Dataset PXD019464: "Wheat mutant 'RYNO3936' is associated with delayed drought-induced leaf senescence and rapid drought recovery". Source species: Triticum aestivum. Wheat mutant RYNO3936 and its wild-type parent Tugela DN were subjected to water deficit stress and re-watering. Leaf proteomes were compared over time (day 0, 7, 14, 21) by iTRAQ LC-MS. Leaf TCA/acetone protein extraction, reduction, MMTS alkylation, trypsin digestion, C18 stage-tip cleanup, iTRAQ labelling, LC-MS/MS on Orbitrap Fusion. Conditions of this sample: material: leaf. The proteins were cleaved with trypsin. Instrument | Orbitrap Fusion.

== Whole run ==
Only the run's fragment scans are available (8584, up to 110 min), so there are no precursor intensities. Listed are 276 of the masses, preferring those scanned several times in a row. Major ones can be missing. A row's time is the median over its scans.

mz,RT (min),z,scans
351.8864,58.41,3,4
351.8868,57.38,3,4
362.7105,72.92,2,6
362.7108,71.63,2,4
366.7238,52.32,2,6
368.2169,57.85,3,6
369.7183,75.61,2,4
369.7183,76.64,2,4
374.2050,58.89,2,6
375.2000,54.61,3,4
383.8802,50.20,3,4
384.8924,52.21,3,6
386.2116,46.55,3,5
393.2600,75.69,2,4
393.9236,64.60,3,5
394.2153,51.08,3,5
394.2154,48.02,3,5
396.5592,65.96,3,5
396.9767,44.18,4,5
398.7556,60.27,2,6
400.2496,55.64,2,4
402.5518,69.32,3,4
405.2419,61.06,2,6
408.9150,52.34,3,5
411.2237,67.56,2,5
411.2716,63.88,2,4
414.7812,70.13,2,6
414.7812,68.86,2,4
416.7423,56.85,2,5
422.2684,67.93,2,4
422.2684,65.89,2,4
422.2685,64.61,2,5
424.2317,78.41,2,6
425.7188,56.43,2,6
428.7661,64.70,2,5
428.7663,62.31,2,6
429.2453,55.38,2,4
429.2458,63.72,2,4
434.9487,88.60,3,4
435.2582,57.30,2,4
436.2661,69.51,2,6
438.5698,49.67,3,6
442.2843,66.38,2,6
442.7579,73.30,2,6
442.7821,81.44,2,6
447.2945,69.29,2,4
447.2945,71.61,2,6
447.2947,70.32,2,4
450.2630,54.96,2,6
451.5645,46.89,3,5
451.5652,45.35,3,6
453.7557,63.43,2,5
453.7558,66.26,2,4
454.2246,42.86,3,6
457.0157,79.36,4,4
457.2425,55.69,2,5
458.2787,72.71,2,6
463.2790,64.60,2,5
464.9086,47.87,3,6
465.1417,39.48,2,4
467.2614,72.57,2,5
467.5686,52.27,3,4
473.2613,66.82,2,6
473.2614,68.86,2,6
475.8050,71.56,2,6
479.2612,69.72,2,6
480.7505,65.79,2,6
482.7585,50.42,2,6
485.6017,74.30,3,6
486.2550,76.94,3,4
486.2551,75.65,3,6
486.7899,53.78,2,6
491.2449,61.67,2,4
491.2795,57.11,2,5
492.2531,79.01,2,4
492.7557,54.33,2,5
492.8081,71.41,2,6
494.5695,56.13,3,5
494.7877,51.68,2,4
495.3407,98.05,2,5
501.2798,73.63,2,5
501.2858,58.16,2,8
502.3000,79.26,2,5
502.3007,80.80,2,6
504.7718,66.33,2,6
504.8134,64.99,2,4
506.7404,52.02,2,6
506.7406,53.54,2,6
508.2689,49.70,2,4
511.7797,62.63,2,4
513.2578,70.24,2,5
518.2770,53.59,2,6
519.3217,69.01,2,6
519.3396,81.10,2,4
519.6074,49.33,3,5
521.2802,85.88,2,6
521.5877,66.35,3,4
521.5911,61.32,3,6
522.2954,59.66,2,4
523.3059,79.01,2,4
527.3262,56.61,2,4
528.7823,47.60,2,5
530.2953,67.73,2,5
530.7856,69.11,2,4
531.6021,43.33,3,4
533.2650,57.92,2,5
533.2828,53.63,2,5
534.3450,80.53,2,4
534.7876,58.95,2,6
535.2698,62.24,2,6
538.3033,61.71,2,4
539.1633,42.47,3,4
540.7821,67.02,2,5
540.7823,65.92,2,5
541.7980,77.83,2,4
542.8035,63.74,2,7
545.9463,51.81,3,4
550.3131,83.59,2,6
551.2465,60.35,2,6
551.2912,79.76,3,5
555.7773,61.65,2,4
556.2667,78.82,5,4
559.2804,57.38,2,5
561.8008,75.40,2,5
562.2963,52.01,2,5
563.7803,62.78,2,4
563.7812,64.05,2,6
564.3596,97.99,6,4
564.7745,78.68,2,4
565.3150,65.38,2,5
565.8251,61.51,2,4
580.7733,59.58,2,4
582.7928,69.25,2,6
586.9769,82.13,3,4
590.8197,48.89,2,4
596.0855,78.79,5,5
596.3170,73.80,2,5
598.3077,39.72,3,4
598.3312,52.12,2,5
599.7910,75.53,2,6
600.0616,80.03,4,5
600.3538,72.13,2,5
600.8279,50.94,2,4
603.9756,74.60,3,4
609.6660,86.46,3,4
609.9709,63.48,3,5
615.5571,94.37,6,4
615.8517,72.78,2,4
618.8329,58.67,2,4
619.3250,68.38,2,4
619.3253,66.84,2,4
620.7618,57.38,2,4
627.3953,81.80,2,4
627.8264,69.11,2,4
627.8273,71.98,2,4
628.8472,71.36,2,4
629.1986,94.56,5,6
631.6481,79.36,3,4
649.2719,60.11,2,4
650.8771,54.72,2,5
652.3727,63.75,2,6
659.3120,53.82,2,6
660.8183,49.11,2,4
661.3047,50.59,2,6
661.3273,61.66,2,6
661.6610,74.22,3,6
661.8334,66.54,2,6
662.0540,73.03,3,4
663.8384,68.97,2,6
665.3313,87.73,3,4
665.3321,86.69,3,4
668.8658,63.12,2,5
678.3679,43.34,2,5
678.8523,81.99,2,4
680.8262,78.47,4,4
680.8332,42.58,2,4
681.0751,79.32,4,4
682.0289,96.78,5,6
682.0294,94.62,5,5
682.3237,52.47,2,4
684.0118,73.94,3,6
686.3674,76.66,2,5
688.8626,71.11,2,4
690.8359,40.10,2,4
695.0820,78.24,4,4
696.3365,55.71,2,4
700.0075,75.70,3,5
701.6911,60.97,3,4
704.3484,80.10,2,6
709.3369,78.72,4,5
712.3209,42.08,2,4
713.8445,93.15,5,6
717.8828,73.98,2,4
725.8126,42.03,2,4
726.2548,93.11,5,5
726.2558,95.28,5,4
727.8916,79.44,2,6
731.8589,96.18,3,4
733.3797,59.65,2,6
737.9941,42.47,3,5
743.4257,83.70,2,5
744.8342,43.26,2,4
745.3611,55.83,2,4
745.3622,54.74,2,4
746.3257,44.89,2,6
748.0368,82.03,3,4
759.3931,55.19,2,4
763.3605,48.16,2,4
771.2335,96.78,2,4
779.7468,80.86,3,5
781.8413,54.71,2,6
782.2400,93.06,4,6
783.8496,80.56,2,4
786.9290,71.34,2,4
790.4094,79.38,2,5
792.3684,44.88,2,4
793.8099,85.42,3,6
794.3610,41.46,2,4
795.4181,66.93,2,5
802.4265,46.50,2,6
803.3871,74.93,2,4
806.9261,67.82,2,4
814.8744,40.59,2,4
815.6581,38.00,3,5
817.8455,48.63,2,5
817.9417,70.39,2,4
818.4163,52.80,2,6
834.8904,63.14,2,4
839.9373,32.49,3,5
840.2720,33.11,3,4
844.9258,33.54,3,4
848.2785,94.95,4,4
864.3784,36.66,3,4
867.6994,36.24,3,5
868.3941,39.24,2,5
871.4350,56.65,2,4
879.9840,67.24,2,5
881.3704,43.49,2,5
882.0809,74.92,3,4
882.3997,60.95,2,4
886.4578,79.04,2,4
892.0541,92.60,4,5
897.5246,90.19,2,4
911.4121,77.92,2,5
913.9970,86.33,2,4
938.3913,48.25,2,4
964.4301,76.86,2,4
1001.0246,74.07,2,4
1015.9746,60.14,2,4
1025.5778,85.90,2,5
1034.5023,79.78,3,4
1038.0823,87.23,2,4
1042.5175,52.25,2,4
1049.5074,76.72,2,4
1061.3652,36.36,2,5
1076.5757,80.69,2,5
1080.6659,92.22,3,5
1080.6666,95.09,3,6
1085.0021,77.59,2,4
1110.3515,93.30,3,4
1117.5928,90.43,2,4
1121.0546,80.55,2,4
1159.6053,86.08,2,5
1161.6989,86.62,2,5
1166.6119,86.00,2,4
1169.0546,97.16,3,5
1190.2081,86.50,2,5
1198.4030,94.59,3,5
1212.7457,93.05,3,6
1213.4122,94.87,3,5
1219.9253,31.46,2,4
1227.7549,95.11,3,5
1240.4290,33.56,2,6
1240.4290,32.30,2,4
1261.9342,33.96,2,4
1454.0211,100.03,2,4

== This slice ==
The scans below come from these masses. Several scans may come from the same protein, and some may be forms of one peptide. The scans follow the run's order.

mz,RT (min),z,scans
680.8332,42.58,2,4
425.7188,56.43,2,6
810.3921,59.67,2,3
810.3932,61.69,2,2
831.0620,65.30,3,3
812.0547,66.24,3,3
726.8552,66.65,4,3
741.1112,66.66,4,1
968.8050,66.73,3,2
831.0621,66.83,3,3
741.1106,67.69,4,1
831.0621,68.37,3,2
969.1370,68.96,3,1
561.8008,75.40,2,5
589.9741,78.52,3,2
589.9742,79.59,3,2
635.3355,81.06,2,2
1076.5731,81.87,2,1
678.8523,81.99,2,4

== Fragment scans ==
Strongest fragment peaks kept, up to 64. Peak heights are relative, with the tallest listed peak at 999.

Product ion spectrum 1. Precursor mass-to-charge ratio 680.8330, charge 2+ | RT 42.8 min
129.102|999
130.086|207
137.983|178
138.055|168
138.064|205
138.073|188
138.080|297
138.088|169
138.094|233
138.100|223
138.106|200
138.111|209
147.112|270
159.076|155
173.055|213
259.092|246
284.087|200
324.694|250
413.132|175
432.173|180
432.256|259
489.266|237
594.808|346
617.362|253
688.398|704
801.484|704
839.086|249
Peak assignments:
| m/z | ion |
|---|---|
| 147.11 | y1 |
| 489.27 | y4 |
| 617.36 | y5 |
| 688.40 | y6 |
| 801.48 | y7 |
| 594.81 | y10^2 |
| 173.06 | b2 |
| 129.10 | y1-H2O |
| 130.09 | y1-NH3 |
| 284.09 | b3-H2O |
| 413.13 | b4-H2O |
| 259.09 | int EE |
Candidate peptides:
* GDEEELAKENVK - 99%
From: 33 kDa subunit of oxygen evolving system of photosystem II (CAMPLR22A2D_LOCUS2439, A0A9R1J1K1)

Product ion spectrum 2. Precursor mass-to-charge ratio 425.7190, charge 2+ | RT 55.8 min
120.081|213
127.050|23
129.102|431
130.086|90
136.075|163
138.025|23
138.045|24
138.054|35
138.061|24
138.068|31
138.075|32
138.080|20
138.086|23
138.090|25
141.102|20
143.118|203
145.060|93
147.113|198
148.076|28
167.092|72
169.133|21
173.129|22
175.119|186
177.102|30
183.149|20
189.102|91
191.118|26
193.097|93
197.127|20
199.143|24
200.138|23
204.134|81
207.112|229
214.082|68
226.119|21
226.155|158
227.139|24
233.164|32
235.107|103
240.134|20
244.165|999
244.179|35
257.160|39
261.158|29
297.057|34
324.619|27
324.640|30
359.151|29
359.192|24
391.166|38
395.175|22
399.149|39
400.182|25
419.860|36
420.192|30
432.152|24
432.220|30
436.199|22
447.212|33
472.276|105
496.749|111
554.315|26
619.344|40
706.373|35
Peak assignments:
| m/z | ion |
|---|---|
| 147.11 | y1 |
| 244.17 | y2 |
| 359.19 | y3 |
| 472.28 | y4 |
| 619.34 | y5 |
| 706.37 | y6 |
| 145.06 | b2 |
| 129.10 | y1-H2O |
| 130.09 | y1-NH3 |
| 226.16 | y2-H2O |
| 227.14 | y2-NH3 |
| 127.05 | b2-H2O |
| 214.08 | b3-H2O |
| 120.08 | imm(F) |
Candidate peptides:
* GSSFLDPK - 99%
From: 33 kDa subunit of oxygen evolving system of photosystem II (CAMPLR22A2D_LOCUS2439, A0A9R1J1K1)

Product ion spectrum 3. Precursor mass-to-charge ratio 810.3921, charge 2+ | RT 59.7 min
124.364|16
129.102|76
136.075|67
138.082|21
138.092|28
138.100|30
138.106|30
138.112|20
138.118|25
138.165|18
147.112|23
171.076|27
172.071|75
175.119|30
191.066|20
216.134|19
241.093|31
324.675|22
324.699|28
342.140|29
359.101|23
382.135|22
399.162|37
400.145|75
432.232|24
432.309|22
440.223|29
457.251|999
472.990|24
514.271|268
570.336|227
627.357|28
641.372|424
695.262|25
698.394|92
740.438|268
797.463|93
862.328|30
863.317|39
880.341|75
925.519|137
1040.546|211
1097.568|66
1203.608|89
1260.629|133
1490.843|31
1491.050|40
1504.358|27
Peak assignments:
| m/z | ion |
|---|---|
| 175.12 | y1 |
| 457.25 | y5 |
| 570.34 | y6 |
| 641.37 | y7 |
| 740.44 | y8 |
| 925.52 | y10 |
| 1040.55 | y11 |
| 1203.61 | y12 |
| 1260.63 | y13 |
| 172.07 | b2 |
| 695.26 | b7 |
| 880.34 | b9 |
| 440.22 | y5-NH3 |
| 241.09 | b3-H2O |
| 342.14 | b4-H2O |
| 399.16 | b5-H2O |
| 862.33 | b9-H2O |
| 863.32 | b9-NH3 |
| 136.08 | imm(Y) |
Candidate peptides:
* (+57.02)-GGSTGYDNAVALPAGGR - 65%
* anything else - 35%
From: 33 kDa subunit of oxygen evolving system of photosystem II (CAMPLR22A2D_LOCUS2439, A0A9R1J1K1), if the peptide is right

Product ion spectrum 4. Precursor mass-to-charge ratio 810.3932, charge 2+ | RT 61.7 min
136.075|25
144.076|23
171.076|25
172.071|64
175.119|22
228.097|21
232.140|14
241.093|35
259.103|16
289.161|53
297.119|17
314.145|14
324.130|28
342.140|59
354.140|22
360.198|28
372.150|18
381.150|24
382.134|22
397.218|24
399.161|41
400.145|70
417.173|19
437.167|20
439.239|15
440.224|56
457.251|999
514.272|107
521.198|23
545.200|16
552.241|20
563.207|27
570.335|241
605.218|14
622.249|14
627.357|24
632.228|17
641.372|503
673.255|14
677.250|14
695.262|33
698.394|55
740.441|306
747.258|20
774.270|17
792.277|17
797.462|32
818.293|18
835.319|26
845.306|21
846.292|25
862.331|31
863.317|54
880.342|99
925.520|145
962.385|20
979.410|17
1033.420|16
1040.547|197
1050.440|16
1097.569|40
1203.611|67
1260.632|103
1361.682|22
Peak assignments:
| m/z | ion |
|---|---|
| 175.12 | y1 |
| 232.14 | y2 |
| 289.16 | y3 |
| 360.20 | y4 |
| 457.25 | y5 |
| 570.34 | y6 |
| 641.37 | y7 |
| 740.44 | y8 |
| 925.52 | y10 |
| 1040.55 | y11 |
| 1203.61 | y12 |
| 1260.63 | y13 |
| 1361.68 | y14 |
| 172.07 | b2 |
| 259.10 | b3 |
| 417.17 | b5 |
| 695.26 | b7 |
| 880.34 | b9 |
| 979.41 | b10 |
| 1050.44 | b11 |
| 440.22 | y5-NH3 |
| 241.09 | b3-H2O |
| 342.14 | b4-H2O |
| 399.16 | b5-H2O |
| 677.25 | b7-H2O |
| 792.28 | b8-NH3 |
| 862.33 | b9-H2O |
| 863.32 | b9-NH3 |
| 962.39 | b10-NH3 |
| 1033.42 | b11-NH3 |
| 144.08 | a2 |
| 437.17 | int TGYD |
| 136.08 | imm(Y) |
Candidate peptides:
* (+57.02)-GGSTGYDNAVALPAGGR - 25%
* anything else - 75%
From: 33 kDa subunit of oxygen evolving system of photosystem II (CAMPLR22A2D_LOCUS2439, A0A9R1J1K1), if the peptide is right

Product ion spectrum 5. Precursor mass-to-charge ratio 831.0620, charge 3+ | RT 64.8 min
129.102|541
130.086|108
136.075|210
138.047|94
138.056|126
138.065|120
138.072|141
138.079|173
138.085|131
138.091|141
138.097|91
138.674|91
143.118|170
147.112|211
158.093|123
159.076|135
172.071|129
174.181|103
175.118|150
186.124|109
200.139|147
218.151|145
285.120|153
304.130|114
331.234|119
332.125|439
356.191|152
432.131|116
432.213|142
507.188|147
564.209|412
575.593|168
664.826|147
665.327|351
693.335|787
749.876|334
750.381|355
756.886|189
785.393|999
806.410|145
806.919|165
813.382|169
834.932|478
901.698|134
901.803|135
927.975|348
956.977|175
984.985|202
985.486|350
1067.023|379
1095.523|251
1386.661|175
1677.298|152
Peak assignments:
| m/z | ion |
|---|---|
| 147.11 | y1 |
| 218.15 | y2 |
| 331.23 | y3 |
| 693.34 | y13^2 |
| 749.88 | y14^2 |
| 785.39 | y15^2 |
| 834.93 | y16^2 |
| 984.99 | y19^2 |
| 129.10 | y1-H2O |
| 130.09 | y1-NH3 |
| 200.14 | y2-H2O |
| 285.12 | b4-H2O |
| 356.19 | int NAVA |
| 136.08 | imm(Y) |
| 750.38 | y14^2+i |
| 985.49 | y19^2+i |
Candidate peptides:
* GGSTGYDNAVALPAGGRGDEE(+57.02)ELAK - 10%
* GGSTGYDNAVALPAGGRGDEEE(+57.02)LAK - 10%
* GGSTGYDNAVALPAGGRGDE(+57.02)EELAK - 10%
* GGSTGYDNAVALPAGGRGD(+57.02)EEELAK - 10%
* anything else - 60%
From: 33 kDa subunit of oxygen evolving system of photosystem II (CAMPLR22A2D_LOCUS2439, A0A9R1J1K1), if the peptide is right

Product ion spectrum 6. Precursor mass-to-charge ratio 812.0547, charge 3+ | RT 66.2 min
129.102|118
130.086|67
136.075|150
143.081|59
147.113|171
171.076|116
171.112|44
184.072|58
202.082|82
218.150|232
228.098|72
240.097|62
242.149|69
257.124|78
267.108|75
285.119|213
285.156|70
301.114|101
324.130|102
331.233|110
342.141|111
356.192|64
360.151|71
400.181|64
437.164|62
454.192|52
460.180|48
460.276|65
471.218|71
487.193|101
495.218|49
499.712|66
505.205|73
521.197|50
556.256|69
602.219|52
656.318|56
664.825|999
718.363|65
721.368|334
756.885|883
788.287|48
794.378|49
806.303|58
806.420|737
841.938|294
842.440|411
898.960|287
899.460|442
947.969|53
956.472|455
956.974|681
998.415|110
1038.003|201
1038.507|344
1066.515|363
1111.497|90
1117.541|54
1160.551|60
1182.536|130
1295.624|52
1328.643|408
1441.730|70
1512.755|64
Peak assignments:
| m/z | ion |
|---|---|
| 147.11 | y1 |
| 218.15 | y2 |
| 331.23 | y3 |
| 460.28 | y4 |
| 718.36 | y6 |
| 1160.55 | y11 |
| 1328.64 | y13 |
| 664.83 | y13^2 |
| 1441.73 | y14 |
| 721.37 | y14^2 |
| 1512.76 | y15 |
| 756.89 | y15^2 |
| 806.42 | y16^2 |
| 841.94 | y17^2 |
| 898.96 | y18^2 |
| 956.47 | y19^2 |
| 1038.00 | y20^2 |
| 1066.52 | y21^2 |
| 202.08 | b3 |
| 360.15 | b5 |
| 129.10 | y1-H2O |
| 130.09 | y1-NH3 |
| 656.32 | y13-NH3^2 |
| 184.07 | b3-H2O |
| 285.12 | b4-H2O |
| 342.14 | b5-H2O |
| 505.21 | b6-H2O |
| 171.11 | int AV |
| 242.15 | int AVA |
| 285.16 | int NAV |
| 301.11 | int DNA |
| 356.19 | int NAVA |
| 400.18 | int DNAV |
| 437.16 | int TGYD |
| 136.08 | imm(Y) |
| 842.44 | y17^2+i |
| 899.46 | y18^2+i |
| 956.97 | y19^2+i |
| 1038.51 | y20^2+i |
Candidate peptides:
* GGSTGYDNAVALPAGGRGDEEELAK - 99%
From: 33 kDa subunit of oxygen evolving system of photosystem II (CAMPLR22A2D_LOCUS2439, A0A9R1J1K1)

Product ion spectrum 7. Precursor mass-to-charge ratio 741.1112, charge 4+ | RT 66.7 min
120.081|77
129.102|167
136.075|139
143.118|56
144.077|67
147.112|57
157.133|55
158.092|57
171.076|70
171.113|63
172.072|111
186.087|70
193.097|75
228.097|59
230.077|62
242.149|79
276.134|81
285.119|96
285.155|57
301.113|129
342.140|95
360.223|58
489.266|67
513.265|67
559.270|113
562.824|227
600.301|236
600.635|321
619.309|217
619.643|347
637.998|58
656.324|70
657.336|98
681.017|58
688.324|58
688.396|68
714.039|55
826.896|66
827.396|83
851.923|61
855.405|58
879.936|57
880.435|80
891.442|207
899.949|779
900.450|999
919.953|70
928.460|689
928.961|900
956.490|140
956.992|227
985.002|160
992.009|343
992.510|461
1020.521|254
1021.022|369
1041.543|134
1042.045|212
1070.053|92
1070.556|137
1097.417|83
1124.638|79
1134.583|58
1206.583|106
Peak assignments:
| m/z | ion |
|---|---|
| 147.11 | y1 |
| 360.22 | y3 |
| 489.27 | y4 |
| 688.40 | y6 |
| 879.94 | y16^2 |
| 928.46 | y17^2 |
| 619.31 | y17^3 |
| 985.00 | y18^2 |
| 1020.52 | y19^2 |
| 1070.05 | y20^2 |
| 129.10 | y1-H2O |
| 919.95 | y17-NH3^2 |
| 285.12 | b4-H2O |
| 342.14 | b5-H2O |
| 186.09 | int AGG |
| 242.15 | int AVA |
| 285.16 | int NAV |
| 301.11 | int DNA |
| 136.08 | imm(Y) |
| 619.64 | y17^3+i |
| 880.44 | y16^2+i |
| 928.96 | y17^2+i |
| 1021.02 | y19^2+i |
| 1070.56 | y20^2+i |
Candidate peptides:
* GGSTGYDNAVALPAGGRGDE(+57.02)EELAKENVK - 10%
* GGSTGYDNAVALPAGGRGD(+57.02)EEELAKENVK - 5%
* GGSTGYDNAVALPAGGRGDEE(+57.02)ELAKENVK - 5%
* GGSTGYDNAVALPAGGRGDEEE(+57.02)LAKENVK - 5%
* anything else - 75%
From: 33 kDa subunit of oxygen evolving system of photosystem II (CAMPLR22A2D_LOCUS2439, A0A9R1J1K1), if the peptide is right

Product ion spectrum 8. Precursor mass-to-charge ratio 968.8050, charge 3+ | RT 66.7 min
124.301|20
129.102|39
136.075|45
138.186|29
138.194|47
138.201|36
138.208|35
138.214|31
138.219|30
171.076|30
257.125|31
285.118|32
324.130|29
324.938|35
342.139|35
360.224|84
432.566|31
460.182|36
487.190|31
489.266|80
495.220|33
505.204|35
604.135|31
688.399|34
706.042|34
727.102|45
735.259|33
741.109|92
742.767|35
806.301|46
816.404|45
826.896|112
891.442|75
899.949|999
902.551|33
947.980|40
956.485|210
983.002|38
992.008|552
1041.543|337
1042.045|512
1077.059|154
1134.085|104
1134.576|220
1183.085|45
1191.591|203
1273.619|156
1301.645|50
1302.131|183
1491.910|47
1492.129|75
Against scan 6, this peptide measures about 470.25 Da heavier. Moved by the same mass, divided by the ion's charge: scan 6's y2 to 688.40 (y6 here), y13^2 to 899.95 (y17^2 here), y14^2 to 956.49 (y18^2 here), y15^2 to 992.01 (y19^2 here), y16^2 to 1041.54 (y20^2 here).
Peak assignments:
| m/z | ion |
|---|---|
| 360.22 | y3 |
| 489.27 | y4 |
| 688.40 | y6 |
| 899.95 | y17^2 |
| 956.49 | y18^2 |
| 992.01 | y19^2 |
| 1041.54 | y20^2 |
| 1077.06 | y21^2 |
| 1134.09 | y22^2 |
| 1191.59 | y23^2 |
| 1301.65 | y25^2 |
| 129.10 | y1-H2O |
| 891.44 | y17-NH3^2 |
| 947.98 | y18-NH3^2 |
| 983.00 | y19-H2O^2 |
| 1183.09 | y23-NH3^2 |
| 285.12 | b4-H2O |
| 342.14 | b5-H2O |
| 505.20 | b6-H2O |
| 735.26 | b8-NH3 |
| 806.30 | b9-NH3 |
| 136.08 | imm(Y) |
| 1042.05 | y20^2+i |
Candidate peptides:
* GGSTGYDNAVALPAGGRGDEEELAKENVK - 90%
From: 33 kDa subunit of oxygen evolving system of photosystem II (CAMPLR22A2D_LOCUS2439, A0A9R1J1K1)

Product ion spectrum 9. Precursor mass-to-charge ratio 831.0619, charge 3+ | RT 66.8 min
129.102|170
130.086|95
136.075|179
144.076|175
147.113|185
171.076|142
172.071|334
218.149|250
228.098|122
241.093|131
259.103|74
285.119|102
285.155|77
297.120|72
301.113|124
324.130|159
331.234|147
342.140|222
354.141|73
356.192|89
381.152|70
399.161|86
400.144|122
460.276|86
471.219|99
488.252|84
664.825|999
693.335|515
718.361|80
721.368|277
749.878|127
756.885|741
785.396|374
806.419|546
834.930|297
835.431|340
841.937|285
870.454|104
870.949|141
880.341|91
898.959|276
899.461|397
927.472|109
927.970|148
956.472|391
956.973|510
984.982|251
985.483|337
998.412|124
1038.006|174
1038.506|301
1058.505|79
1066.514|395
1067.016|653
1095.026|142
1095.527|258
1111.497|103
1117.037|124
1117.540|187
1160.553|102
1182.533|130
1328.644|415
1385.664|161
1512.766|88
Compared with scan 6, the neutral mass is about 57.02 Da heavier. Recurring here: that scan's y15, y15^2, y16^2, y17^2, y18^2, y19^2, y20^2 and y21^2. Shifted by that mass: that scan's b3 to 259.10.
Peak assignments:
| m/z | ion |
|---|---|
| 147.11 | y1 |
| 218.15 | y2 |
| 331.23 | y3 |
| 460.28 | y4 |
| 718.36 | y6 |
| 1160.55 | y11 |
| 1328.64 | y13 |
| 664.83 | y13^2 |
| 721.37 | y14^2 |
| 1512.77 | y15 |
| 756.89 | y15^2 |
| 806.42 | y16^2 |
| 841.94 | y17^2 |
| 898.96 | y18^2 |
| 956.47 | y19^2 |
| 1038.01 | y20^2 |
| 1066.51 | y21^2 |
| 1117.04 | y22^2 |
| 172.07 | b2 |
| 259.10 | b3 |
| 880.34 | b9 |
| 129.10 | y1-H2O |
| 130.09 | y1-NH3 |
| 241.09 | b3-H2O |
| 342.14 | b4-H2O |
| 399.16 | b5-H2O |
| 144.08 | a2 |
| 285.16 | int NAV |
| 301.11 | int DNA |
| 356.19 | int NAVA |
| 136.08 | imm(Y) |
| 899.46 | y18^2+i |
| 956.97 | y19^2+i |
| 1038.51 | y20^2+i |
| 1067.02 | y21^2+i |
| 1117.54 | y22^2+i |
Candidate peptides:
* (+57.02)-GGSTGYDNAVALPAGGRGDEEELAK - 65%
* anything else - 35%
From: 33 kDa subunit of oxygen evolving system of photosystem II (CAMPLR22A2D_LOCUS2439, A0A9R1J1K1), if the peptide is right

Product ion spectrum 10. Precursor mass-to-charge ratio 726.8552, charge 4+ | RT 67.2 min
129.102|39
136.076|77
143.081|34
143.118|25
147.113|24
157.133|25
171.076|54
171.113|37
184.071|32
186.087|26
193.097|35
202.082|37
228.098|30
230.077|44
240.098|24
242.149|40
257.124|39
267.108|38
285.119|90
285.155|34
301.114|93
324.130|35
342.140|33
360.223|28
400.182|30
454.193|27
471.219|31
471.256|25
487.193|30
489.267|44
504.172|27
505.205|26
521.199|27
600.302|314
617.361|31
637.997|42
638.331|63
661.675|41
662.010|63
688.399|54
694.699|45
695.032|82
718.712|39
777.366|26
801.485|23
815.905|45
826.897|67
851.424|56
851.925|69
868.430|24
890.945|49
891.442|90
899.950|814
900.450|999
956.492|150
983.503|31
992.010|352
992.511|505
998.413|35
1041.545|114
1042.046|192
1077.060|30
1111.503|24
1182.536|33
Same neutral mass as scan 8, at another charge and at about the same time. The peaks in common include that scan's y3, y4, y6, y17^2, y18^2, y19^2, y20^2 and y21^2.
Peak assignments:
| m/z | ion |
|---|---|
| 147.11 | y1 |
| 360.22 | y3 |
| 489.27 | y4 |
| 617.36 | y5 |
| 688.40 | y6 |
| 801.49 | y7 |
| 815.91 | y15^2 |
| 851.42 | y16^2 |
| 899.95 | y17^2 |
| 600.30 | y17^3 |
| 956.49 | y18^2 |
| 638.00 | y18^3 |
| 992.01 | y19^2 |
| 661.68 | y19^3 |
| 1041.55 | y20^2 |
| 694.70 | y20^3 |
| 1077.06 | y21^2 |
| 202.08 | b3 |
| 129.10 | y1-H2O |
| 471.26 | y4-H2O |
| 890.95 | y17-H2O^2 |
| 891.44 | y17-NH3^2 |
| 983.50 | y19-NH3^2 |
| 184.07 | b3-H2O |
| 285.12 | b4-H2O |
| 342.14 | b5-H2O |
| 505.21 | b6-H2O |
| 143.12 | int AV-CO |
| 171.11 | int AV |
| 186.09 | int NA |
| 230.08 | int DN |
| 242.15 | int AVA |
| 285.16 | int NAV |
| 301.11 | int DNA |
| 400.18 | int DNAV |
| 136.08 | imm(Y) |
| 638.33 | y18^3+i |
| 662.01 | y19^3+i |
| 695.03 | y20^3+i |
| 851.93 | y16^2+i |
| 900.45 | y17^2+i |
| 992.51 | y19^2+i |
| 1042.05 | y20^2+i |
Candidate peptides:
* GGSTGYDNAVALPAGGRGDEEELAKENVK - 99%
From: 33 kDa subunit of oxygen evolving system of photosystem II (CAMPLR22A2D_LOCUS2439, A0A9R1J1K1)

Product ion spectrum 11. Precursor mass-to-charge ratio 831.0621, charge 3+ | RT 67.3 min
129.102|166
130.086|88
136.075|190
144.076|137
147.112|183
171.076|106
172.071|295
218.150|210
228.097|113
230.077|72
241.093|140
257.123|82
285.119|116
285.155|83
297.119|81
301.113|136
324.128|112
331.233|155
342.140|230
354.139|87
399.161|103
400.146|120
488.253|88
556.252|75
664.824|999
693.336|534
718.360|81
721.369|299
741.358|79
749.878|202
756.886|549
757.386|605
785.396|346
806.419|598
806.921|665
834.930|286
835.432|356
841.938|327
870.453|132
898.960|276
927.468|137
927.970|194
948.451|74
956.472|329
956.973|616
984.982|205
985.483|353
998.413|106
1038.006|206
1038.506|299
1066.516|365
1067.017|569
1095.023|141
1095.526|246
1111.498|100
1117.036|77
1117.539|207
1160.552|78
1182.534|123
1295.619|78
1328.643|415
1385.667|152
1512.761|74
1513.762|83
Compared with scan 6, the neutral mass is about 57.02 Da heavier. The peaks in common include that scan's y15, y15^2, y16^2, y17^2, y18^2, y19^2, y20^2 and y21^2.
Peak assignments:
| m/z | ion |
|---|---|
| 147.11 | y1 |
| 218.15 | y2 |
| 331.23 | y3 |
| 718.36 | y6 |
| 1160.55 | y11 |
| 1328.64 | y13 |
| 664.82 | y13^2 |
| 721.37 | y14^2 |
| 1512.76 | y15 |
| 756.89 | y15^2 |
| 806.42 | y16^2 |
| 841.94 | y17^2 |
| 898.96 | y18^2 |
| 956.47 | y19^2 |
| 1038.01 | y20^2 |
| 1066.52 | y21^2 |
| 1117.04 | y22^2 |
| 172.07 | b2 |
| 129.10 | y1-H2O |
| 130.09 | y1-NH3 |
| 241.09 | b3-H2O |
| 342.14 | b4-H2O |
| 399.16 | b5-H2O |
| 144.08 | a2 |
| 230.08 | int DN |
| 285.16 | int NAV |
| 301.11 | int DNA |
| 136.08 | imm(Y) |
| 757.39 | y15^2+i |
| 806.92 | y16^2+i |
| 956.97 | y19^2+i |
| 1038.51 | y20^2+i |
| 1067.02 | y21^2+i |
| 1513.76 | y15+i |
Candidate peptides:
* (+57.02)-GGSTGYDNAVALPAGGRGDEEELAK - 65%
* anything else - 35%
From: 33 kDa subunit of oxygen evolving system of photosystem II (CAMPLR22A2D_LOCUS2439, A0A9R1J1K1), if the peptide is right

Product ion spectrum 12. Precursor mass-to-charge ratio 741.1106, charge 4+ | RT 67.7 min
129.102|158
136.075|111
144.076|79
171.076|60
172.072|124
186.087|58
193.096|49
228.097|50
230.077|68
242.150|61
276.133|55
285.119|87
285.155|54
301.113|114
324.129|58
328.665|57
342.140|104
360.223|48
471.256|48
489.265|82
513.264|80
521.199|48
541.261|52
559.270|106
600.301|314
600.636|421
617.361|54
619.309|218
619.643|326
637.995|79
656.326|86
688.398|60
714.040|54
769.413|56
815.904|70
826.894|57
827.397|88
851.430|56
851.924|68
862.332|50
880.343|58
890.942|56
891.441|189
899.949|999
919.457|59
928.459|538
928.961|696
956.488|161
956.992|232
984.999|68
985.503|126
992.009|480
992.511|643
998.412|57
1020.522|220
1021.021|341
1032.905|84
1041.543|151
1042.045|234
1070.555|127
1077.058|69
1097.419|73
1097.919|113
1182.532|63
Peak assignments:
| m/z | ion |
|---|---|
| 360.22 | y3 |
| 489.27 | y4 |
| 617.36 | y5 |
| 688.40 | y6 |
| 815.90 | y15^2 |
| 851.43 | y16^2 |
| 899.95 | y17^2 |
| 600.30 | y17^3 |
| 956.49 | y18^2 |
| 638.00 | y18^3 |
| 992.01 | y19^2 |
| 1041.54 | y20^2 |
| 1077.06 | y21^2 |
| 172.07 | b2 |
| 880.34 | b9 |
| 129.10 | y1-H2O |
| 471.26 | y4-H2O |
| 890.94 | y17-H2O^2 |
| 891.44 | y17-NH3^2 |
| 342.14 | b4-H2O |
| 862.33 | b9-H2O |
| 144.08 | a2 |
| 186.09 | int AGG |
| 242.15 | int AVA |
| 285.16 | int NAV |
| 301.11 | int DNA |
| 136.08 | imm(Y) |
| 600.64 | y17^3+i |
| 851.92 | y16^2+i |
| 956.99 | y18^2+i |
| 992.51 | y19^2+i |
| 1042.05 | y20^2+i |
Candidate peptides:
* (+57.02)-GGSTGYDNAVALPAGGRGDEEELAKENVK - 25%
* GGSTGYD(+57.02)NAVALPAGGRGDEEELAKENVK - 5%
* anything else - 70%
From: 33 kDa subunit of oxygen evolving system of photosystem II (CAMPLR22A2D_LOCUS2439, A0A9R1J1K1), if the peptide is right

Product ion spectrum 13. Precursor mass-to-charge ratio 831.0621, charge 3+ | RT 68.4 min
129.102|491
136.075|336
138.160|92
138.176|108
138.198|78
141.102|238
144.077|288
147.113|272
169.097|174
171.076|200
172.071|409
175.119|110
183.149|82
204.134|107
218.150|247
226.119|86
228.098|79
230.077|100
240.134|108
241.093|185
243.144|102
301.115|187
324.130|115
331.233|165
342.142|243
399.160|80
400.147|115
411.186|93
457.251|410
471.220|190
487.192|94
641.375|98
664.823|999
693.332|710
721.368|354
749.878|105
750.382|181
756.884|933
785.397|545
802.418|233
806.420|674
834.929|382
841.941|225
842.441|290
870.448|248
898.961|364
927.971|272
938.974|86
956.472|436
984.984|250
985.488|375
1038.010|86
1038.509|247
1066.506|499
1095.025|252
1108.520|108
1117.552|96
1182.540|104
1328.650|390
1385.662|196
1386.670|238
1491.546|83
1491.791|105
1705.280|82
Compared with scan 6, this peptide measures about 57.02 Da heavier. Shared peaks include scan 6's y14^2, y15^2, y16^2, y17^2, y18^2, y19^2, y20^2 and y21^2.
Peak assignments:
| m/z | ion |
|---|---|
| 147.11 | y1 |
| 218.15 | y2 |
| 331.23 | y3 |
| 1328.65 | y13 |
| 664.82 | y13^2 |
| 721.37 | y14^2 |
| 756.88 | y15^2 |
| 806.42 | y16^2 |
| 841.94 | y17^2 |
| 898.96 | y18^2 |
| 956.47 | y19^2 |
| 1038.01 | y20^2 |
| 1066.51 | y21^2 |
| 172.07 | b2 |
| 129.10 | y1-H2O |
| 1108.52 | y22-NH3^2 |
| 241.09 | b3-H2O |
| 342.14 | b4-H2O |
| 399.16 | b5-H2O |
| 144.08 | a2 |
| 141.10 | int PA-CO |
| 169.10 | int PA |
| 226.12 | int PAG |
| 230.08 | int DN |
| 301.12 | int DNA |
| 136.08 | imm(Y) |
| 842.44 | y17^2+i |
Candidate peptides:
* (+57.02)-GGSTGYDNAVALPAGGRGDEEELAK - 70%
* anything else - 30%
From: 33 kDa subunit of oxygen evolving system of photosystem II (CAMPLR22A2D_LOCUS2439, A0A9R1J1K1), if the peptide is right

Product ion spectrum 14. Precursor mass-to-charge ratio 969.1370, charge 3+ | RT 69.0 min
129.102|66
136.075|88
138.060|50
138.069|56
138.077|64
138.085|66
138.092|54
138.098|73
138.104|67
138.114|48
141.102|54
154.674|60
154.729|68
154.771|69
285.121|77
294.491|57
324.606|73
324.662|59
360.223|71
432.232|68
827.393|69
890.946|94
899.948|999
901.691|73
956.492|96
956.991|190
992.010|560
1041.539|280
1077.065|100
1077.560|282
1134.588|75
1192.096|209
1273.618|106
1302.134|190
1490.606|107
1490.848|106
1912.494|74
Against scan 8, the neutral mass is about 1.00 Da heavier. The peaks in common include scan 8's y3, y17^2, y18^2, y19^2, y20^2 and y21^2. Moved by the same mass, divided by the ion's charge: that scan's y22^2 to 1134.59, y23^2 to 1192.10, y25^2 to 1302.13.
Peak assignments:
| m/z | ion |
|---|---|
| 360.22 | y3 |
| 899.95 | y17^2 |
| 956.49 | y18^2 |
| 992.01 | y19^2 |
| 1041.54 | y20^2 |
| 1077.07 | y21^2 |
| 1134.59 | y22^2 |
| 1192.10 | y23^2 |
| 1273.62 | y24^2 |
| 1302.13 | y25^2 |
| 129.10 | y1-H2O |
| 890.95 | y17-H2O^2 |
| 285.12 | b4-H2O |
| 136.08 | imm(Y) |
| 956.99 | y18^2+i |
Candidate peptides:
* GGSTGYDN(+0.98)AVALPAGGRGDEEELAKENVK - 85%
* anything else - 15%
From: 33 kDa subunit of oxygen evolving system of photosystem II (CAMPLR22A2D_LOCUS2439, A0A9R1J1K1)

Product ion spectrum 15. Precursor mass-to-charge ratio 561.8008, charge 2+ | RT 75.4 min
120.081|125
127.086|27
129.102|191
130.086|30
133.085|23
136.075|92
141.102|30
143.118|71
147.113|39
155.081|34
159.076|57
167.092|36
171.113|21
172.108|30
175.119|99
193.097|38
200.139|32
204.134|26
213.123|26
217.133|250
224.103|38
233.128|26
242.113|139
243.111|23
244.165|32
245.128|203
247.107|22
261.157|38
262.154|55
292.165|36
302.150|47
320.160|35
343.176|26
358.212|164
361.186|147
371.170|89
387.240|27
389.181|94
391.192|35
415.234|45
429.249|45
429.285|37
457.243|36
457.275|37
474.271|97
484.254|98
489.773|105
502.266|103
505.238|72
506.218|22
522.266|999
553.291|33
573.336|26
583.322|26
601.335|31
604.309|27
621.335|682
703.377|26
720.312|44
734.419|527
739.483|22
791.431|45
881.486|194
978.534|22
Peak assignments:
| m/z | ion |
|---|---|
| 175.12 | y1 |
| 522.27 | y4 |
| 621.34 | y5 |
| 734.42 | y6 |
| 881.49 | y7 |
| 978.53 | y8 |
| 489.77 | y8^2 |
| 242.11 | b3 |
| 389.18 | b4 |
| 502.27 | b5 |
| 601.34 | b6 |
| 505.24 | y4-NH3 |
| 604.31 | y5-NH3 |
| 224.10 | b3-H2O |
| 371.17 | b4-H2O |
| 484.25 | b5-H2O |
| 583.32 | b6-H2O |
| 361.19 | a4 |
| 474.27 | a5 |
| 573.34 | a6 |
| 553.29 | precursor-NH3^2 |
| 127.09 | int GP-CO |
| 155.08 | int GP |
| 217.13 | int PF-CO |
| 245.13 | int PF |
| 261.16 | int FL |
| 302.15 | int GPF |
| 358.21 | int PFL |
| 415.23 | int GPFL |
| 120.08 | imm(F) |
| 136.08 | imm(Y) |
Candidate peptides:
* SGPFLVPSYR - 99%
From: 33 kDa subunit of oxygen evolving system of photosystem II (CAMPLR22A2D_LOCUS2439, A0A9R1J1K1)

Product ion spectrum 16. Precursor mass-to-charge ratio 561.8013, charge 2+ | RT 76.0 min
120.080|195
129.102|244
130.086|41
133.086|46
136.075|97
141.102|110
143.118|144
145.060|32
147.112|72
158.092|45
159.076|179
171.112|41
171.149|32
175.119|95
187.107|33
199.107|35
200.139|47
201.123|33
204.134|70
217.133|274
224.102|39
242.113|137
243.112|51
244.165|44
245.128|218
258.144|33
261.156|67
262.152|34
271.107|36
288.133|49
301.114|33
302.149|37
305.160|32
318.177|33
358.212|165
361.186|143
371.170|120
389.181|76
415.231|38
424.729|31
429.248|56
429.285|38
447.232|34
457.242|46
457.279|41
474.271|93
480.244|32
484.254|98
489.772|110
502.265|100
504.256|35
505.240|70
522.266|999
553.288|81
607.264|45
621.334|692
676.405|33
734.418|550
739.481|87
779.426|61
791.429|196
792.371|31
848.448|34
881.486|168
The same precursor as scan 15. The peaks in common include scan 15's b4, b5, y1, y4, y5, y6, y7 and y8^2.
Peak assignments:
| m/z | ion |
|---|---|
| 175.12 | y1 |
| 522.27 | y4 |
| 621.33 | y5 |
| 734.42 | y6 |
| 881.49 | y7 |
| 489.77 | y8^2 |
| 145.06 | b2 |
| 242.11 | b3 |
| 389.18 | b4 |
| 502.27 | b5 |
| 158.09 | y1-NH3 |
| 504.26 | y4-H2O |
| 505.24 | y4-NH3 |
| 224.10 | b3-H2O |
| 371.17 | b4-H2O |
| 484.25 | b5-H2O |
| 361.19 | a4 |
| 474.27 | a5 |
| 553.29 | precursor-NH3^2 |
| 217.13 | int PF-CO |
| 245.13 | int PF |
| 302.15 | int GPF |
| 358.21 | int PFL |
| 415.23 | int GPFL |
| 457.28 | int PFLV |
| 120.08 | imm(F) |
| 136.08 | imm(Y) |
Candidate peptides:
* SGPFLVPSYR - 99%
From: 33 kDa subunit of oxygen evolving system of photosystem II (CAMPLR22A2D_LOCUS2439, A0A9R1J1K1)

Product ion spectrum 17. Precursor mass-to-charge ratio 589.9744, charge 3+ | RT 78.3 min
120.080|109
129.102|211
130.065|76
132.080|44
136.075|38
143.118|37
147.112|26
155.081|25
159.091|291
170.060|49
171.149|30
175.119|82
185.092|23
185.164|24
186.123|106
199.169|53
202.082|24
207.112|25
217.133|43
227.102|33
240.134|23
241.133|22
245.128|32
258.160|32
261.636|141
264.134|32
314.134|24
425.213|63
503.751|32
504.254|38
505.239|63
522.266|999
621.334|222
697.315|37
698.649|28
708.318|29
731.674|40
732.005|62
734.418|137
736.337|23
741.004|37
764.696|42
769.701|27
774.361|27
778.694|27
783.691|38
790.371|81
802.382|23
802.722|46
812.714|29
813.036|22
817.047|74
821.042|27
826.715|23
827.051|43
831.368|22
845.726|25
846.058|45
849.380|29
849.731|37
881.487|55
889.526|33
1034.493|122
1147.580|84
Against scan 16, this peptide measures about 645.31 Da heavier. Recurring here: scan 16's y1, y4, y5, y6 and y7. Moved by the same mass: scan 16's b2 to 790.37 (b8 here), b4 to 1034.49 (b10 here), b5 to 1147.58 (b11 here).
Peak assignments:
| m/z | ion |
|---|---|
| 175.12 | y1 |
| 425.21 | y3 |
| 522.27 | y4 |
| 261.64 | y4^2 |
| 621.33 | y5 |
| 734.42 | y6 |
| 881.49 | y7 |
| 186.12 | b2 |
| 790.37 | b8 |
| 1034.49 | b10 |
| 1147.58 | b11 |
| 504.25 | y4-H2O |
| 505.24 | y4-NH3 |
| 155.08 | int GP |
| 185.09 | int PS |
| 217.13 | int PF-CO |
| 227.10 | int PE |
| 245.13 | int PF |
| 314.13 | int PES |
| 120.08 | imm(F) |
| 136.08 | imm(Y) |
Candidate peptides:
* GKPESFSGPFLVPSYR - 99%
From: 33 kDa subunit of oxygen evolving system of photosystem II (CAMPLR22A2D_LOCUS2439, A0A9R1J1K1)

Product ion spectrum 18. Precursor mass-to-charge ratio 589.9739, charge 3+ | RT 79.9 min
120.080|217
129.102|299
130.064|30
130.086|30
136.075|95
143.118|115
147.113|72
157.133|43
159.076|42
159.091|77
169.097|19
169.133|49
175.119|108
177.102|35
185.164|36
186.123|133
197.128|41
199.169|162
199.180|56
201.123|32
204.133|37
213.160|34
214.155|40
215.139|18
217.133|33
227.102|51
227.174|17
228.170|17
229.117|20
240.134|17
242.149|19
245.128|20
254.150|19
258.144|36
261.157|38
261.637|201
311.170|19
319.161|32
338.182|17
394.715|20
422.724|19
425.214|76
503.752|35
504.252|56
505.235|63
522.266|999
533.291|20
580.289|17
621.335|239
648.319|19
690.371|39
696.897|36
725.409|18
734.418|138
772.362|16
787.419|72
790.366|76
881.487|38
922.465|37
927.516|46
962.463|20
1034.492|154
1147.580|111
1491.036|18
The same precursor as scan 17, but 2 min later. Recurring here: that scan's b11, y1, y3, y4, y4^2, y5, y6 and y7.
Peak assignments:
| m/z | ion |
|---|---|
| 175.12 | y1 |
| 338.18 | y2 |
| 425.21 | y3 |
| 522.27 | y4 |
| 261.64 | y4^2 |
| 621.34 | y5 |
| 311.17 | y5^2 |
| 734.42 | y6 |
| 881.49 | y7 |
| 186.12 | b2 |
| 790.37 | b8 |
| 1034.49 | b10 |
| 1147.58 | b11 |
| 504.25 | y4-H2O |
| 505.24 | y4-NH3 |
| 169.10 | b2-NH3 |
| 772.36 | b8-H2O |
| 169.13 | int VP-CO |
| 185.16 | int LV-CO |
| 197.13 | int VP |
| 213.16 | int LV |
| 217.13 | int PF-CO |
| 227.10 | int PE |
| 245.13 | int PF |
| 261.16 | int FL |
| 120.08 | imm(F) |
| 136.08 | imm(Y) |
Candidate peptides:
* GKPESFSGPFLVPSYR - 99%
From: 33 kDa subunit of oxygen evolving system of photosystem II (CAMPLR22A2D_LOCUS2439, A0A9R1J1K1)

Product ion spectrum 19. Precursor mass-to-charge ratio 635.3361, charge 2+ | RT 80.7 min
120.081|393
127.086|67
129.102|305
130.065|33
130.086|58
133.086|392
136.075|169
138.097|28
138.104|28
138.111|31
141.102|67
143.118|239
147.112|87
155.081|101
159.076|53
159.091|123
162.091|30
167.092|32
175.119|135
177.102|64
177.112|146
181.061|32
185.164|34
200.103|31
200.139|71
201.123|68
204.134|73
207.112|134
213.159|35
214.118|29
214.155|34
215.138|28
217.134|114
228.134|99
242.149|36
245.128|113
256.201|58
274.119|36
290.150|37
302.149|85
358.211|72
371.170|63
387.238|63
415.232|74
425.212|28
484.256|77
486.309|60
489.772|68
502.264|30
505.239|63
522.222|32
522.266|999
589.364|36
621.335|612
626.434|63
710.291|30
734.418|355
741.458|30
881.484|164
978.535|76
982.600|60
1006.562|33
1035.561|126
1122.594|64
Relative to scan 16, the neutral mass is about 147.07 Da heavier. The peaks in common include that scan's y1, y4, y5, y6, y7 and y8^2.
Peak assignments:
| m/z | ion |
|---|---|
| 175.12 | y1 |
| 425.21 | y3 |
| 522.27 | y4 |
| 621.34 | y5 |
| 734.42 | y6 |
| 881.48 | y7 |
| 978.54 | y8 |
| 489.77 | y8^2 |
| 1035.56 | y9 |
| 1122.59 | y10 |
| 505.24 | y4-NH3 |
| 274.12 | b3-H2O |
| 371.17 | b4-H2O |
| 207.11 | a2 |
| 127.09 | int GP-CO |
| 155.08 | int GP |
| 185.16 | int LV-CO |
| 213.16 | int LV |
| 217.13 | int PF-CO |
| 245.13 | int PF |
| 302.15 | int GPF |
| 358.21 | int PFL |
| 415.23 | int GPFL |
| 120.08 | imm(F) |
| 136.08 | imm(Y) |
Candidate peptides:
* FSGPFLVPSYR - 99%
From: 33 kDa subunit of oxygen evolving system of photosystem II (CAMPLR22A2D_LOCUS2439, A0A9R1J1K1)

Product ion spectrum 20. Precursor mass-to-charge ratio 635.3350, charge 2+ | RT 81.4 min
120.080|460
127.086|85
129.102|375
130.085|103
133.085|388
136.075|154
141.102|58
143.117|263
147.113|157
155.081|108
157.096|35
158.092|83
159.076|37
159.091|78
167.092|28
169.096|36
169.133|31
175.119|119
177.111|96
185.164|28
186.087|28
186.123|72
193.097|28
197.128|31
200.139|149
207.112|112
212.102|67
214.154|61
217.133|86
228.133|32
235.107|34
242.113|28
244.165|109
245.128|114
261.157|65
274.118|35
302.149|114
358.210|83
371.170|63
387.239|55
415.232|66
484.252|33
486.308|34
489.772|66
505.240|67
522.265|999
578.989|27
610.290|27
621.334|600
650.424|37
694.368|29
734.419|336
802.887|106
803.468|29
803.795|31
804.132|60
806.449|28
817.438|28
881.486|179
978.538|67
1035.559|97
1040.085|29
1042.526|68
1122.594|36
Same precursor as scan 19. Recurring here: that scan's y4, y5, y6, y7, y8, y8^2, y9 and y10.
Peak assignments:
| m/z | ion |
|---|---|
| 175.12 | y1 |
| 522.27 | y4 |
| 621.33 | y5 |
| 734.42 | y6 |
| 881.49 | y7 |
| 978.54 | y8 |
| 489.77 | y8^2 |
| 1035.56 | y9 |
| 1122.59 | y10 |
| 235.11 | b2 |
| 158.09 | y1-NH3 |
| 505.24 | y4-NH3 |
| 274.12 | b3-H2O |
| 371.17 | b4-H2O |
| 207.11 | a2 |
| 127.09 | int GP-CO |
| 155.08 | int GP |
| 169.13 | int VP-CO |
| 197.13 | int VP |
| 217.13 | int PF-CO |
| 242.11 | int SGP |
| 245.13 | int PF |
| 261.16 | int FL |
| 302.15 | int GPF |
| 358.21 | int PFL |
| 415.23 | int GPFL |
| 120.08 | imm(F) |
| 136.08 | imm(Y) |
Candidate peptides:
* FSGPFLVPSYR - 99%
From: 33 kDa subunit of oxygen evolving system of photosystem II (CAMPLR22A2D_LOCUS2439, A0A9R1J1K1)

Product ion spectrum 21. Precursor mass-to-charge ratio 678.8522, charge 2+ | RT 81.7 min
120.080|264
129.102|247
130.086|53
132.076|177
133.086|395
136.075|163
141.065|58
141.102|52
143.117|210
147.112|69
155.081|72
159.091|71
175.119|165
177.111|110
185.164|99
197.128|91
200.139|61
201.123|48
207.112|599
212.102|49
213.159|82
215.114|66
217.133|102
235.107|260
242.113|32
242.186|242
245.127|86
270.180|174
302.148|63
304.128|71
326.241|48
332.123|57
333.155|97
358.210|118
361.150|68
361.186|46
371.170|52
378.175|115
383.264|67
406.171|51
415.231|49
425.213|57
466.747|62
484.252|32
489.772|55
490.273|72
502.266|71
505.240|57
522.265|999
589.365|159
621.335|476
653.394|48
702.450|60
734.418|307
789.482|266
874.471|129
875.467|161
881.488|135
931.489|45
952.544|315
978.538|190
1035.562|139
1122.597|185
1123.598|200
Against scan 19, the neutral mass is about 87.03 Da heavier. The peaks in common include scan 19's y4, y5, y6, y7, y8, y8^2, y9 and y10.
Peak assignments:
| m/z | ion |
|---|---|
| 175.12 | y1 |
| 425.21 | y3 |
| 522.27 | y4 |
| 621.34 | y5 |
| 734.42 | y6 |
| 881.49 | y7 |
| 978.54 | y8 |
| 489.77 | y8^2 |
| 1035.56 | y9 |
| 1122.60 | y10 |
| 235.11 | b2 |
| 505.24 | y4-NH3 |
| 304.13 | b3-H2O |
| 361.15 | b4-H2O |
| 207.11 | a2 |
| 155.08 | int GP |
| 185.16 | int LV-CO |
| 197.13 | int VP |
| 213.16 | int LV |
| 217.13 | int PF-CO |
| 242.11 | int SGP |
| 245.13 | int PF |
| 302.15 | int GPF |
| 358.21 | int PFL |
| 415.23 | int GPFL |
| 120.08 | imm(F) |
| 136.08 | imm(Y) |
| 1123.60 | y10+i |
Candidate peptides:
* SFSGPFLVPSYR - 99%
From: 33 kDa subunit of oxygen evolving system of photosystem II (CAMPLR22A2D_LOCUS2439, A0A9R1J1K1)

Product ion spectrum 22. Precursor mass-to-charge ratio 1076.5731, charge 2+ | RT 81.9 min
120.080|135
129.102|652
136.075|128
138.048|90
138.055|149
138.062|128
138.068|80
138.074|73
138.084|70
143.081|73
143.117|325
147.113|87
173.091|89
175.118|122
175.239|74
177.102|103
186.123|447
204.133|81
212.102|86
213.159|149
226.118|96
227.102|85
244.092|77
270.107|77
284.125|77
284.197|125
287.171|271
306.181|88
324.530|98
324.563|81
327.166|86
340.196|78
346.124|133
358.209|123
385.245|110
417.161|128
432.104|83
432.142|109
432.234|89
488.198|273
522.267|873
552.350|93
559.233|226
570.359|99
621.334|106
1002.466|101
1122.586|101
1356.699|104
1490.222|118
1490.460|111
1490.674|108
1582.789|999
Compared with scan 17, the neutral mass is about 384.23 Da heavier. Recurring here: that scan's y1, y4 and y5. Shifted by that mass: that scan's b2 to 570.36 (b6 here).
Peak assignments:
| m/z | ion |
|---|---|
| 175.12 | y1 |
| 522.27 | y4 |
| 621.33 | y5 |
| 1122.59 | y10 |
| 1356.70 | y12 |
| 1582.79 | y14 |
| 213.16 | b2 |
| 284.20 | b3 |
| 385.25 | b4 |
| 570.36 | b6 |
| 552.35 | b6-H2O |
| 287.17 | int TGK |
| 358.21 | int ATGK |
| 120.08 | imm(F) |
| 136.08 | imm(Y) |
Candidate peptides:
* LVATGKPESFSGPFLVPSYR - 90%
From: 33 kDa subunit of oxygen evolving system of photosystem II (CAMPLR22A2D_LOCUS2439, A0A9R1J1K1)

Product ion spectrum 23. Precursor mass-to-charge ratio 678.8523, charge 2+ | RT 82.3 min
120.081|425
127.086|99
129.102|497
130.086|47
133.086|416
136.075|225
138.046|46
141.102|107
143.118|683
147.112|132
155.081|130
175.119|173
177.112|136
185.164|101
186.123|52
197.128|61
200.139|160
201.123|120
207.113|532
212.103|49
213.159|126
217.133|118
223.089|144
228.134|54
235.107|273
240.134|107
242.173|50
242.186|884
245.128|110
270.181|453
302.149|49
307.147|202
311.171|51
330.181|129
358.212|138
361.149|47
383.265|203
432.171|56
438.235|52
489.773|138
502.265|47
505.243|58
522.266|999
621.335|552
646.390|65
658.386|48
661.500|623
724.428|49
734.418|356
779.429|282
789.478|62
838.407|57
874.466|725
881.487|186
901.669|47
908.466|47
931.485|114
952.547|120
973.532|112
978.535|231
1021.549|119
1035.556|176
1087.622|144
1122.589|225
The same precursor as scan 21. Recurring here: scan 21's y4, y5, y6, y7, y8, y8^2, y9 and y10.
Peak assignments:
| m/z | ion |
|---|---|
| 175.12 | y1 |
| 522.27 | y4 |
| 621.34 | y5 |
| 734.42 | y6 |
| 881.49 | y7 |
| 978.54 | y8 |
| 489.77 | y8^2 |
| 1035.56 | y9 |
| 1122.59 | y10 |
| 235.11 | b2 |
| 505.24 | y4-NH3 |
| 361.15 | b4-H2O |
| 207.11 | a2 |
| 302.15 | int GPF |
| 358.21 | int PFL |
| 120.08 | imm(F) |
| 136.08 | imm(Y) |
Candidate peptides:
* SFSGPFLVPSYR - 99%
From: 33 kDa subunit of oxygen evolving system of photosystem II (CAMPLR22A2D_LOCUS2439, A0A9R1J1K1)

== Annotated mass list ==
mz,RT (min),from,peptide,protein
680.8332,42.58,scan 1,GDEEELAKENVK,33 kDa subunit of oxygen evolving system of photosystem II (A0A9R1J1K1)
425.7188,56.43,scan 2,GSSFLDPK,33 kDa subunit of oxygen evolving system of photosystem II (A0A9R1J1K1)
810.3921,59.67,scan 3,(+57.02)-GGSTGYDNAVALPAGGR (uncertain),"33 kDa subunit of oxygen evolving system of photosystem II (A0A9R1J1K1), if the peptide is right"
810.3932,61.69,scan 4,(+57.02)-GGSTGYDNAVALPAGGR (only a guess),"33 kDa subunit of oxygen evolving system of photosystem II (A0A9R1J1K1), if the peptide is right"
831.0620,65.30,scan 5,GGSTGYDNAVALPAGGRGDEE(+57.02)ELAK (only a guess),"33 kDa subunit of oxygen evolving system of photosystem II (A0A9R1J1K1), if the peptide is right"
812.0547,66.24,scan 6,GGSTGYDNAVALPAGGRGDEEELAK,33 kDa subunit of oxygen evolving system of photosystem II (A0A9R1J1K1)
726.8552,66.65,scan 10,GGSTGYDNAVALPAGGRGDEEELAKENVK,33 kDa subunit of oxygen evolving system of photosystem II (A0A9R1J1K1)
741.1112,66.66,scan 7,GGSTGYDNAVALPAGGRGDE(+57.02)EELAKENVK (only a guess),"33 kDa subunit of oxygen evolving system of photosystem II (A0A9R1J1K1), if the peptide is right"
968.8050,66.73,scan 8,GGSTGYDNAVALPAGGRGDEEELAKENVK,33 kDa subunit of oxygen evolving system of photosystem II (A0A9R1J1K1)
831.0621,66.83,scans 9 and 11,(+57.02)-GGSTGYDNAVALPAGGRGDEEELAK (uncertain),"33 kDa subunit of oxygen evolving system of photosystem II (A0A9R1J1K1), if the peptide is right"
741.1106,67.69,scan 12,(+57.02)-GGSTGYDNAVALPAGGRGDEEELAKENVK (only a guess),"33 kDa subunit of oxygen evolving system of photosystem II (A0A9R1J1K1), if the peptide is right"
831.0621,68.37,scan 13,(+57.02)-GGSTGYDNAVALPAGGRGDEEELAK (uncertain),"33 kDa subunit of oxygen evolving system of photosystem II (A0A9R1J1K1), if the peptide is right"
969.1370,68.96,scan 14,GGSTGYDN(+0.98)AVALPAGGRGDEEELAKENVK,33 kDa subunit of oxygen evolving system of photosystem II (A0A9R1J1K1)
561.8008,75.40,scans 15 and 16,SGPFLVPSYR,33 kDa subunit of oxygen evolving system of photosystem II (A0A9R1J1K1)
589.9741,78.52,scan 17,GKPESFSGPFLVPSYR,33 kDa subunit of oxygen evolving system of photosystem II (A0A9R1J1K1)
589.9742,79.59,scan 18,GKPESFSGPFLVPSYR,33 kDa subunit of oxygen evolving system of photosystem II (A0A9R1J1K1)
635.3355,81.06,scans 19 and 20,FSGPFLVPSYR,33 kDa subunit of oxygen evolving system of photosystem II (A0A9R1J1K1)
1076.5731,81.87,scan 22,LVATGKPESFSGPFLVPSYR,33 kDa subunit of oxygen evolving system of photosystem II (A0A9R1J1K1)
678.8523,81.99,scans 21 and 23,SFSGPFLVPSYR,33 kDa subunit of oxygen evolving system of photosystem II (A0A9R1J1K1)

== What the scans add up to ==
- Scans 1, 2, 6, 8, 10, 14, 15, 16, 17, 18, 19, 20, 21, 22 and 23: 9 peptides of 33 kDa subunit of oxygen evolving system of photosystem II (CAMPLR22A2D_LOCUS2439, A0A9R1J1K1). These scans cover residues 216-243 and 246-274 of its 332 residues. Scans 3, 4, 5, 7, 9, 11, 12 and 13 may belong here too.